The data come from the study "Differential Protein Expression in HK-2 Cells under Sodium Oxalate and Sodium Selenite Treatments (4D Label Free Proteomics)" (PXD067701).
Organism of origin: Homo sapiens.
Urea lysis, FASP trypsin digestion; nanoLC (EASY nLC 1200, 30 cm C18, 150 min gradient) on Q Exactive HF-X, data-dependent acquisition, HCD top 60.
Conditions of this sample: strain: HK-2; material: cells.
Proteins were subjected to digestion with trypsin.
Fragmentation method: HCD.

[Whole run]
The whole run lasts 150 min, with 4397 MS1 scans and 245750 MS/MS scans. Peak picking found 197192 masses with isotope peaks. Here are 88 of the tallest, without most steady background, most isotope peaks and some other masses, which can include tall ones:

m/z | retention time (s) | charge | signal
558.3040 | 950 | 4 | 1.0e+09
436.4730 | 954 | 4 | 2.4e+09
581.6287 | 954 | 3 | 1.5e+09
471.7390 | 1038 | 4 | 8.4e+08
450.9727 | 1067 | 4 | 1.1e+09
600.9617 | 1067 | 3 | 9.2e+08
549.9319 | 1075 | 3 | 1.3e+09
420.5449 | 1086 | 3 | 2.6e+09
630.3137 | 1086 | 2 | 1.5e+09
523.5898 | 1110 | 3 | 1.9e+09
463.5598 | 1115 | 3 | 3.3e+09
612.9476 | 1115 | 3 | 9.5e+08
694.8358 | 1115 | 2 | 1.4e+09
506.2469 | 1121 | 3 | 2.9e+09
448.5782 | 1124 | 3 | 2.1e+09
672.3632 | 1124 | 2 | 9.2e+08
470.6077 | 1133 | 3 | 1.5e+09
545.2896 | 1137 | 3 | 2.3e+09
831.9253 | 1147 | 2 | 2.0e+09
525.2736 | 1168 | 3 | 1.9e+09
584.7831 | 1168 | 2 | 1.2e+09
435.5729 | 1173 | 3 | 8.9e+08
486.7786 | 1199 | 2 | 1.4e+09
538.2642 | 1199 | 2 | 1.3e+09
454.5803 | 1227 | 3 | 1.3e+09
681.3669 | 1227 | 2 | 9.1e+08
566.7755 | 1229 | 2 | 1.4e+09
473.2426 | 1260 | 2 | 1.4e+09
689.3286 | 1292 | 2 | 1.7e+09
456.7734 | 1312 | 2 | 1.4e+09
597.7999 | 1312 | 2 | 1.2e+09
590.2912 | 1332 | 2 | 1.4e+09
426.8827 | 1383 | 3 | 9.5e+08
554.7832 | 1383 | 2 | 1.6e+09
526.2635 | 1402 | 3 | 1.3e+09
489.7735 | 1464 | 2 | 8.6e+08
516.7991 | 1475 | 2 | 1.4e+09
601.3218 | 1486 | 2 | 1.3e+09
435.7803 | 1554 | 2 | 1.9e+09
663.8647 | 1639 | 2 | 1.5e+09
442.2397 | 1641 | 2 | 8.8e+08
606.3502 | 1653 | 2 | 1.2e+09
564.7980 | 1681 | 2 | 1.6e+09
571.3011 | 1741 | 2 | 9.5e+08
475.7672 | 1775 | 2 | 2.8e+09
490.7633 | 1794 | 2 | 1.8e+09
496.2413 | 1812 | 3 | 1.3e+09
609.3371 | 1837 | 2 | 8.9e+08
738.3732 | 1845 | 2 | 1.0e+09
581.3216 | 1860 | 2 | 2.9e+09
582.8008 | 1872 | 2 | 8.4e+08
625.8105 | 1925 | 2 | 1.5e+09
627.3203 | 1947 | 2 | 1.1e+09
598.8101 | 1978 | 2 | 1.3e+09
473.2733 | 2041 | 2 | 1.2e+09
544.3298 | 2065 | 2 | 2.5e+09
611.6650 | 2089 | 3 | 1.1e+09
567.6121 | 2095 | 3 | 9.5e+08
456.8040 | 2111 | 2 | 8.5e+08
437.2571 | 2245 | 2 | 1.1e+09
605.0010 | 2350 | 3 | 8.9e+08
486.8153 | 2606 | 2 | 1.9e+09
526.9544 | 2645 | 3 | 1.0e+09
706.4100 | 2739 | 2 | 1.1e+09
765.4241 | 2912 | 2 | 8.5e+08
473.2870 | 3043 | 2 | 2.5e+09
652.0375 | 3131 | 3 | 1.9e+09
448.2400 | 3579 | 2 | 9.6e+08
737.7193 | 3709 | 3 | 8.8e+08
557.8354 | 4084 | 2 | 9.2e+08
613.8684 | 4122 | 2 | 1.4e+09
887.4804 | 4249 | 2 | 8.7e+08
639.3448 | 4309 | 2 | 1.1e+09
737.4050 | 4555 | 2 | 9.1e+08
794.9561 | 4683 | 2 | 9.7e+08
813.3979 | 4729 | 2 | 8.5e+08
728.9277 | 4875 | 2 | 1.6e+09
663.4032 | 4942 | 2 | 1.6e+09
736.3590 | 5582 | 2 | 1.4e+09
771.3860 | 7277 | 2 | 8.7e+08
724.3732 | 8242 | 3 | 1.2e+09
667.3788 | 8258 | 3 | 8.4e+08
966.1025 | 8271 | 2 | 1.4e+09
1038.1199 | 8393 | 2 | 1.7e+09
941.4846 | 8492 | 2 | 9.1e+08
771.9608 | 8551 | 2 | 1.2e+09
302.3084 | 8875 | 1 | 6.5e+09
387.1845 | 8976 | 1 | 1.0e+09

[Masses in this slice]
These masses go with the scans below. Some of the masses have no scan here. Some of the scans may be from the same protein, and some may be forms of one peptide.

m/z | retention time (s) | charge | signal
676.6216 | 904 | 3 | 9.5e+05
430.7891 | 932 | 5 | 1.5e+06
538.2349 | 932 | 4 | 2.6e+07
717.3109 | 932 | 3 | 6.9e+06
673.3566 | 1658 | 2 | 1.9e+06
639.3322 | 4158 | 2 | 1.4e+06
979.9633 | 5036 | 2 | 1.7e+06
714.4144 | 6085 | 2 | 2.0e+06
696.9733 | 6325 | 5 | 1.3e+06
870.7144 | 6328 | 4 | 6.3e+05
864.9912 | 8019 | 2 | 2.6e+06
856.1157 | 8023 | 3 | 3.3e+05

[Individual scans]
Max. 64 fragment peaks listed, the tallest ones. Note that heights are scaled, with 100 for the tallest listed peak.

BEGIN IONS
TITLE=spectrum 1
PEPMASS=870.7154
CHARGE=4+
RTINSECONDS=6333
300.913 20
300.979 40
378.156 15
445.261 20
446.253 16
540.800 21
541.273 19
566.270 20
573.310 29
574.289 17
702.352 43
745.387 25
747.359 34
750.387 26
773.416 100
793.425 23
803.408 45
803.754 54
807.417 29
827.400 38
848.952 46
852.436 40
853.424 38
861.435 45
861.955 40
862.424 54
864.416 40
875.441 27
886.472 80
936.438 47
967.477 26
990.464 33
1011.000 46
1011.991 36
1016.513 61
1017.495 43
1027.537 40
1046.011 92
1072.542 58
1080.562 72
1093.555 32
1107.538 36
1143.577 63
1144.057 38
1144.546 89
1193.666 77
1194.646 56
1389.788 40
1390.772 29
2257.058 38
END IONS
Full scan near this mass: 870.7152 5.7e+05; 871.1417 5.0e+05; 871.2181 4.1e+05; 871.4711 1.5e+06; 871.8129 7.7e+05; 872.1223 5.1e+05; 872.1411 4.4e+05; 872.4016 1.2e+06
Matched peaks: 573.310 = y5; 702.352 = y6 +E; 886.472 = y8 +LA; 1072.542 = y9 +W; 1143.577 = y10 +A; 1046.011 = y19²⁺; 1144.057 = y21²⁺ +PV; 1080.562 = b9; 540.800 = b9²⁺; 1193.666 = b10 +I; 1389.788 = b12 +PV; 803.408 = b22³⁺
Peptide call: VQVQDHLFLIPVPHSSDTHSVAWLAEQAAQR [90%]

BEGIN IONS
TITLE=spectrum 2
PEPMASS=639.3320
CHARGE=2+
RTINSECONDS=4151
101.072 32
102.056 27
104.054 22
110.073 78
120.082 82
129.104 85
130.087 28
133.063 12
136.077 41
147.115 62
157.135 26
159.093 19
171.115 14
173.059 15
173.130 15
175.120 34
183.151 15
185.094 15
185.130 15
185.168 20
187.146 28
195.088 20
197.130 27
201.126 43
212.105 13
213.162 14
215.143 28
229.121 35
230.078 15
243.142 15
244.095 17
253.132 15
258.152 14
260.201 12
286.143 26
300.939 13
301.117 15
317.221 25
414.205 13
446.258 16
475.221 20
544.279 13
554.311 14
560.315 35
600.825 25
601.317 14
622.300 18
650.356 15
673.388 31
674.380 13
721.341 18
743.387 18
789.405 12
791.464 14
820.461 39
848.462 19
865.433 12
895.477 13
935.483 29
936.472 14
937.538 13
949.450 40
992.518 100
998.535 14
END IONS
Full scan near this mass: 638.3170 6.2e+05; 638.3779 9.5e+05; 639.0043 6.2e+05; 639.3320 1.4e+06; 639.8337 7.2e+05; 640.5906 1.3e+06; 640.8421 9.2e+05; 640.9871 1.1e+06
Matched peaks: 147.115 = y1 +K; 260.201 = y2 +L; 317.221 = y3 +G; 446.258 = y4 +E; 560.315 = y5 +N; 673.388 = y6 +I; 820.461 = y7 +F; 935.483 = y8 +D; 992.518 = y9 +G; 173.059 = b2 +GD; 286.143 = b3 +I; 129.104 = y1-H2O; 130.087 = y1-NH3; 258.152 = a3; 301.117 = int. NEG; 414.205 = int. INEG; 102.056 = immonium E; 120.082 = immonium F
Peptide call: GDIGDFINEGLK [99%]

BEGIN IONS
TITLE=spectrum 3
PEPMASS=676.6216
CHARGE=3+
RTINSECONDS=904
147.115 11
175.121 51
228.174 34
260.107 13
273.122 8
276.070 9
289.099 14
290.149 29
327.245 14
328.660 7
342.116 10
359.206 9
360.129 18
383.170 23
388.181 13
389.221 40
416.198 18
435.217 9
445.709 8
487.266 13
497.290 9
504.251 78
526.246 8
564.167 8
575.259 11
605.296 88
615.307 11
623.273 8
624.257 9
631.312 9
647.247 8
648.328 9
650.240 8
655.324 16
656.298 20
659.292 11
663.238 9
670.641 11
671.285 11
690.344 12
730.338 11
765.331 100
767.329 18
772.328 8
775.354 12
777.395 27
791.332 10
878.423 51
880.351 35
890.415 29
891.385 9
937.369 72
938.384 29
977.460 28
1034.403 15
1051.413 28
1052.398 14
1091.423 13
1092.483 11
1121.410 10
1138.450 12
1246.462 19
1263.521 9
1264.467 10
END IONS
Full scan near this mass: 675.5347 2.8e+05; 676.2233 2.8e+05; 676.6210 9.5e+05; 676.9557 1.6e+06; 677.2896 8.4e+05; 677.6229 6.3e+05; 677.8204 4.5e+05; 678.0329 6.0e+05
Matched peaks: 175.121 = y1 +R; 290.149 = y2 +D; 389.221 = y3 +V; 504.251 = y4 +D; 605.296 = y5 +T; 765.331 = y6 +C[+57.0215]; 383.170 = y6²⁺; 880.351 = y7 +D; 937.369 = y8 +G; 1051.413 = y9 +N; 1138.450 = y10 +S; 228.174 = b2 +VK; 327.245 = b3 +V; 487.266 = b4 +C[+57.0215]; 775.354 = b6 +QC[+57.0215]; 388.181 = b6²⁺; 445.709 = b7²⁺ +D; 1263.521 = b11; 273.122 = y2-NH3; 1034.403 = y9-NH3; 1121.410 = y10-NH3; 1246.462 = b11-NH3; 260.107 = int. VC[+57.0215]; 276.070 = int. C[+57.0215]D; 289.099 = int. C[+57.0215]Q
Peptide call: VKVC[+57.0215]QC[+57.0215]DSNGDC[+57.0215]TDVDR [99%]

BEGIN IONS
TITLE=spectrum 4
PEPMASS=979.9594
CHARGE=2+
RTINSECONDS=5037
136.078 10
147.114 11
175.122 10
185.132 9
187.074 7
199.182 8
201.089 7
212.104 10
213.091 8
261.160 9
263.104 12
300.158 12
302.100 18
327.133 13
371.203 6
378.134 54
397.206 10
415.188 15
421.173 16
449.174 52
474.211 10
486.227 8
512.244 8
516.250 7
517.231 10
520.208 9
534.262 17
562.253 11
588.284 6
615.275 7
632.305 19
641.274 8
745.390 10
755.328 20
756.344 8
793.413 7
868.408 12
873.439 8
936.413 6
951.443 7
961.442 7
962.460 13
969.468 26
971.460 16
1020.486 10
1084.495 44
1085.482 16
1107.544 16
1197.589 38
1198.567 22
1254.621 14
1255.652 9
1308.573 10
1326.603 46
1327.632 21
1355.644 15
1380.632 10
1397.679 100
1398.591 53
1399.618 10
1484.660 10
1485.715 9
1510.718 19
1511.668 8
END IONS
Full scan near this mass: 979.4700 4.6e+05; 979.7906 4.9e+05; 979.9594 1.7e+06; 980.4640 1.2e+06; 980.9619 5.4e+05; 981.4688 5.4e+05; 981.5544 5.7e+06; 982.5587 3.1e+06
Matched peaks: 147.114 = y1 +K; 397.206 = y3 +SY; 512.244 = y4 +D; 641.274 = y5 +E; 755.328 = y6 +N; 868.408 = y7 +L; 969.468 = y8 +T; 1084.495 = y9 +D; 1197.589 = y10 +L; 1326.603 = y11 +E; 1397.679 = y12 +A; 1510.718 = y13 +I; 263.104 = b2 +FD; 378.134 = b3 +D; 449.174 = b4 +A; 562.253 = b5 +I; 951.443 = y8-H2O; 1308.573 = y11-H2O; 1380.632 = y12-NH3; 615.275 = b6-H2O; 421.173 = a4; 534.262 = a5; 971.460 = parent-NH3²⁺; 300.158 = int. DAI; 302.100 = int. DDA; 415.188 = int. DDAI; 136.078 = immonium Y
Peptide call: FDDAIAELDTLNEDSYK [99%]

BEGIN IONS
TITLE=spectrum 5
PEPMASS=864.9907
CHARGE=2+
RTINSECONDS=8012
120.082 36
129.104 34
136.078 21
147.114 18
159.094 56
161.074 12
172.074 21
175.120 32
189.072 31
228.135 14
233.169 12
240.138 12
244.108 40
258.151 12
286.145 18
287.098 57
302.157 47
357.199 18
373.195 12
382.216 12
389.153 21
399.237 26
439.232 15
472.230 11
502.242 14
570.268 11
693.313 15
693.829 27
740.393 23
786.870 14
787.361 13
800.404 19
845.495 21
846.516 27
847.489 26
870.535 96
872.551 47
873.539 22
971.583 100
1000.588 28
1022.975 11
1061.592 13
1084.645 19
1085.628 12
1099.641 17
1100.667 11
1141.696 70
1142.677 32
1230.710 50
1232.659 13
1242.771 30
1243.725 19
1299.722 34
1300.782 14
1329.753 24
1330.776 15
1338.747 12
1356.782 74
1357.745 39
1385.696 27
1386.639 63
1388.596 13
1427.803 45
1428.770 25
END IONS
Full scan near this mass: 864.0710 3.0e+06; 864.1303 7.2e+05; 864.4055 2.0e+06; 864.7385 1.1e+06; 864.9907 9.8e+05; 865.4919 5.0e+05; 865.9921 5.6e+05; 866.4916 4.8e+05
Matched peaks: 175.120 = y1 +R; 870.535 = y7; 971.583 = y8 +T; 1141.696 = y10 +GI; 1356.782 = y13 +GGT; 1427.803 = y14 +A; 189.072 = b2 +GM; 302.157 = b3 +I; 373.195 = b4 +A; 570.268 = b7-H2O; 740.393 = b9-H2O; 161.074 = a2
Peptide call: GMIAGGTGITPMLQLIR [99%]

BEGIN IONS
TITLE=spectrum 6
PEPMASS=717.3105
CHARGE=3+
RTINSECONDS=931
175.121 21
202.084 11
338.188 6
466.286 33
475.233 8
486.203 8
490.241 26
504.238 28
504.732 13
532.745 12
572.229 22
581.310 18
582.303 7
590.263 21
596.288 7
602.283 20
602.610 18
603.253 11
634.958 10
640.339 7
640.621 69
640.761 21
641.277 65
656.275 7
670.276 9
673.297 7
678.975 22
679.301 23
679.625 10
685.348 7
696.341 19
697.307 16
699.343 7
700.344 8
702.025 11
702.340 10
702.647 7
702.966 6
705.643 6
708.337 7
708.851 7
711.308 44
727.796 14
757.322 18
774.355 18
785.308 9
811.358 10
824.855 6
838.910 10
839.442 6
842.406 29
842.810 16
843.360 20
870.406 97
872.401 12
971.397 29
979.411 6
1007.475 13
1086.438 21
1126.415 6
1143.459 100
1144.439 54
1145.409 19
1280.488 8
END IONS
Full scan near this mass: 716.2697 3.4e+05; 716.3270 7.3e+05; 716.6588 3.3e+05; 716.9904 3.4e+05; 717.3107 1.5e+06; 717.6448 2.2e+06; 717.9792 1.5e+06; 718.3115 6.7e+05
Matched peaks: 175.121 = y1 +R; 338.188 = y2 +Y; 466.286 = y3 +K; 581.310 = y4 +D; 696.341 = y5 +D; 811.358 = y6 +D; 971.397 = y7 +C[+57.0215]; 486.203 = y7²⁺; 1086.438 = y8 +D; 1143.459 = y9 +G; 572.229 = y9²⁺; 1280.488 = y10 +H; 640.761 = y10²⁺; 697.307 = y11²⁺ +L; 774.355 = y13²⁺ +PG; 824.855 = y14²⁺ +T; 602.283 = y15³⁺ +R; 640.621 = y16³⁺ +D; 603.253 = b5; 757.322 = b7 +PG; 870.406 = b8 +L; 1007.475 = b9 +H; 504.238 = b9²⁺; 532.745 = b10²⁺ +G; 590.263 = b11²⁺ +D; 670.276 = b12²⁺ +C[+57.0215]; 727.796 = b13²⁺ +D; 785.308 = b14²⁺ +D; 842.810 = b15²⁺ +D; 679.301 = y5-NH3; 1126.415 = y9-NH3; 979.411 = b17-H2O²⁺; 842.406 = a8; 711.308 = parent-H2O³⁺
Peptide call: DDDRTPGLHGDC[+57.0215]DDDKYR [99%]

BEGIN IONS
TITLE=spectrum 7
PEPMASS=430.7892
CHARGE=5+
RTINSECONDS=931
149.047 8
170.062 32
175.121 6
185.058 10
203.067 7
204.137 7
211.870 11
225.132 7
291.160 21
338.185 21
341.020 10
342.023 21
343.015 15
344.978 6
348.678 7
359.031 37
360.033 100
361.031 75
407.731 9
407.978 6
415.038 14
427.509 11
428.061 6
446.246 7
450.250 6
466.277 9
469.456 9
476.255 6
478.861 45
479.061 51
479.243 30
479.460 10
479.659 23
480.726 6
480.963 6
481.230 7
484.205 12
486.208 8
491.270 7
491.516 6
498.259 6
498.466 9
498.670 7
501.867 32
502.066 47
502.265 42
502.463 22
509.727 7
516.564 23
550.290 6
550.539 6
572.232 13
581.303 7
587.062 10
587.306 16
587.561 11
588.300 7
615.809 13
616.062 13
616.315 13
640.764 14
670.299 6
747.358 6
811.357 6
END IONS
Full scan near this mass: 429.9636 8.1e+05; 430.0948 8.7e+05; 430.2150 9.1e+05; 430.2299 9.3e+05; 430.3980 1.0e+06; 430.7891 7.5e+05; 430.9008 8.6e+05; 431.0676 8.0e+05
The same neutral mass as scan 6, in a different charge state and at about the same time. The peaks in common include that scan's y1, y2, y3, y4, y6, y7²⁺, y9²⁺ and y10²⁺.
Matched peaks: 175.121 = y1 +R; 338.185 = y2 +Y; 466.277 = y3 +K; 581.303 = y4 +D; 291.160 = y4²⁺; 348.678 = y5²⁺ +D; 811.357 = y6 +D; 486.208 = y7²⁺ +C[+57.0215]; 572.232 = y9²⁺ +GD; 640.764 = y10²⁺ +H; 427.509 = y10³⁺; 484.205 = y12³⁺ +GL; 516.564 = y13³⁺ +P; 225.132 = y3-NH3²⁺; 203.067 = a2
Peptide call: DDDRTPGLHGDC[+57.0215]DDDKYR [99%]

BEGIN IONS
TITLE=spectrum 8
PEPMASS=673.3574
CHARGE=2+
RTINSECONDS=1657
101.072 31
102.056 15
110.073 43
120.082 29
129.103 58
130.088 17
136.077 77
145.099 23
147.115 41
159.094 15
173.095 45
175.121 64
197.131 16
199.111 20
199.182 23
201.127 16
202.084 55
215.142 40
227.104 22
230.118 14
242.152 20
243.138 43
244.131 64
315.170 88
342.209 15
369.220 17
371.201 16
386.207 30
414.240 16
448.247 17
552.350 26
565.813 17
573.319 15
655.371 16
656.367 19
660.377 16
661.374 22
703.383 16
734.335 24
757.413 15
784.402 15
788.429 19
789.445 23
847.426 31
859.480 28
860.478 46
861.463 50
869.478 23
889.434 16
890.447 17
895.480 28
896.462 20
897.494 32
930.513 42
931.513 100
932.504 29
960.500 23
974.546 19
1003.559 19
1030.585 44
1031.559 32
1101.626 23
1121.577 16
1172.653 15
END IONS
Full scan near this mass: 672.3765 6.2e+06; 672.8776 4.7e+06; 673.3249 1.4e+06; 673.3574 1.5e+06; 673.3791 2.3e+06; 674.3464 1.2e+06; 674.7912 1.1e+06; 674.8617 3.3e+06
Matched peaks: 147.115 = y1 +K; 734.335 = y6; 847.426 = y7 +L; 960.500 = y8 +L; 202.084 = b2 +SN; 315.170 = b3 +L; 386.207 = b4 +A; 129.103 = y1-H2O; 130.088 = y1-NH3; 101.072 = immonium Q
Peptide call: SNLALLC[+57.0215]QNQGK [99%]

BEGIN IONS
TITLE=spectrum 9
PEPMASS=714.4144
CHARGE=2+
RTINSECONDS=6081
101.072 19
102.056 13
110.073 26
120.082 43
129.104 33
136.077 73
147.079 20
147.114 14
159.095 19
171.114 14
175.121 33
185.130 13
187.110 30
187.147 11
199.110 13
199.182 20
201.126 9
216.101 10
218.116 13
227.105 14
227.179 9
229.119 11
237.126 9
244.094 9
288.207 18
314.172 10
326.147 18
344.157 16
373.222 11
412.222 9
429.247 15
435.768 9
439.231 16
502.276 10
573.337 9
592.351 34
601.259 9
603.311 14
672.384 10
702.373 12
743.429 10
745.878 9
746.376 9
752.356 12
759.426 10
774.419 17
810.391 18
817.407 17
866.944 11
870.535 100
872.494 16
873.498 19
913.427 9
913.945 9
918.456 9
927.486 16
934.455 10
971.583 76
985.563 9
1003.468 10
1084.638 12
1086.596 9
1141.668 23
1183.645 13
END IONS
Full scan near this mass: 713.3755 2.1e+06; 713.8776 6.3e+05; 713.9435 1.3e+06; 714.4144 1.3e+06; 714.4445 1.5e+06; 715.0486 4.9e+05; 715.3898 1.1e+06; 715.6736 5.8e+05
Compared with scan 5, the neutral mass is about 301.15 Da lighter. The peaks in common include that scan's y1, y7 and y8.
Matched peaks: 175.121 = y1 +R; 288.207 = y2 +I; 870.535 = y7; 435.768 = y7²⁺; 971.583 = y8 +T; 1084.638 = y9 +I; 1141.668 = y10 +G; 344.157 = b5; 326.147 = b5-H2O; 439.231 = b6-H2O; 101.072 = a2; 216.101 = int. GGT
Peptide call: AGGTGITPMLQLIR [85%] or other [15%]

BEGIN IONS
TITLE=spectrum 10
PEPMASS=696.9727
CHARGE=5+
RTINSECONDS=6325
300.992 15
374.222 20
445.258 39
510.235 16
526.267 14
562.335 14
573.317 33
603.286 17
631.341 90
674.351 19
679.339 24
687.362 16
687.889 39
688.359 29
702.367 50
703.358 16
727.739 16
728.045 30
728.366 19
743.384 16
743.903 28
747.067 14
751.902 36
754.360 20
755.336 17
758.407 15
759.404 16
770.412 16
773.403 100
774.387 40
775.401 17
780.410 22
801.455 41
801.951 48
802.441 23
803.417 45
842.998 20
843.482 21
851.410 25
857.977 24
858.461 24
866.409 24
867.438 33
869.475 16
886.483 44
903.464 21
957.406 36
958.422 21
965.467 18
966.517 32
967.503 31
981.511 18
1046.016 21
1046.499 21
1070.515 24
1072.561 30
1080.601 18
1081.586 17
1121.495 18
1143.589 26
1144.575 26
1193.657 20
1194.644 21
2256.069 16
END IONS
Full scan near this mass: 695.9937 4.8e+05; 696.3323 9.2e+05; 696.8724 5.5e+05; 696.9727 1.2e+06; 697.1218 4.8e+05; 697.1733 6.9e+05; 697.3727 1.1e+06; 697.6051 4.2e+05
Matched peaks: 374.222 = y3 +AQR; 445.258 = y4 +A; 573.317 = y5 +Q; 702.367 = y6 +E; 773.403 = y7 +A; 886.483 = y8 +L; 1072.561 = y9 +W; 1143.589 = y10 +A; 1046.016 = y19²⁺; 967.503 = b8; 1080.601 = b9 +L; 1193.657 = b10 +I; 803.417 = b22³⁺; 775.401 = y14-H2O²⁺; 802.441 = b7-H2O
Peptide call: VQVQDHLFLIPVPHSSDTHSVAWLAEQAAQR isolated at M+1 [90%]

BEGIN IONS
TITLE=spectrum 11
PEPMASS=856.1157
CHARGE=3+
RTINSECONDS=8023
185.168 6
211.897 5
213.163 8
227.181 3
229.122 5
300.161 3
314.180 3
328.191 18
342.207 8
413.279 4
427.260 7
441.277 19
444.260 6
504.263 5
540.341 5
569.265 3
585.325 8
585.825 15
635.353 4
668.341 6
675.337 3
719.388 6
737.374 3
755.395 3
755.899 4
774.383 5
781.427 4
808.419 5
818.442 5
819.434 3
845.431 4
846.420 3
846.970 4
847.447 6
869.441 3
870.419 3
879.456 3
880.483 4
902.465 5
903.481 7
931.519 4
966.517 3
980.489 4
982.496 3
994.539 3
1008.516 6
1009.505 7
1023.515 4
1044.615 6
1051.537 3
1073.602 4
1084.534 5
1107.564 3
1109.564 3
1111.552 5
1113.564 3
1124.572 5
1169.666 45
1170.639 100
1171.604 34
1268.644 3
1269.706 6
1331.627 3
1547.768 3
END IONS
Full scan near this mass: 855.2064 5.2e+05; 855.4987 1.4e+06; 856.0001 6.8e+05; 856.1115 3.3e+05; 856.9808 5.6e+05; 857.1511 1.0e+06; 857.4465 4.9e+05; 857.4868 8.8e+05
Matched peaks: 668.341 = y5; 781.427 = y6 +I; 966.517 = y8 +GQ; 1113.564 = y9 +F; 870.419 = y15²⁺; 1084.534 = y19²⁺; 229.122 = b2 +LD; 1051.537 = b10
Peptide call: LDAVSEVLHSESSVFGQIENHLR [90%]

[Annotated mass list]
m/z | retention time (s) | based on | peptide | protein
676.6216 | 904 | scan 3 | VKVC[+57.0215]QC[+57.0215]DSNGDC[+57.0215]TDVDR | CDH2
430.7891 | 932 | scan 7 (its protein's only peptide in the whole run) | DDDRTPGLHGDC[+57.0215]DDDKYR | ZFPL1 (rests on one peptide)
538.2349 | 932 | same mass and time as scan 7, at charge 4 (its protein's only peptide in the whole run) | DDDRTPGLHGDC[+57.0215]DDDKYR | ZFPL1 (rests on one peptide)
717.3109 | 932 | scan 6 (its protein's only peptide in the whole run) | DDDRTPGLHGDC[+57.0215]DDDKYR | ZFPL1 (rests on one peptide)
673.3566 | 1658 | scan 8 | SNLALLC[+57.0215]QNQGK | KLC2
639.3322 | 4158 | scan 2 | GDIGDFINEGLK | CDH2
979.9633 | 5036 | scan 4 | FDDAIAELDTLNEDSYK | YWHAH (or a close relative)
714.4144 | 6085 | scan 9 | AGGTGITPMLQLIR | CYB5R1 (or a close relative)
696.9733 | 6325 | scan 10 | VQVQDHLFLIPVPHSSDTHSVAWLAEQAAQR isolated at M+1 | TONSL
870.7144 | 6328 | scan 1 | VQVQDHLFLIPVPHSSDTHSVAWLAEQAAQR | TONSL
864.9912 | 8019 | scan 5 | GMIAGGTGITPMLQLIR | CYB5R1 (or a close relative)
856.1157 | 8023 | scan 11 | LDAVSEVLHSESSVFGQIENHLR | MSH3

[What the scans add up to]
- Scans 2 and 3: 2 peptides of Cadherin-2 (CDH2, P19022). These scans cover residues 698-714 and 830-841 of its 906 residues.
- Scans 5 and 9: 2 peptides of NADH-cytochrome b5 reductase 1 (CYB5R1, Q9UHQ9). These scans cover residues 180-196 of its 305 residues. Each could also come from a close relative.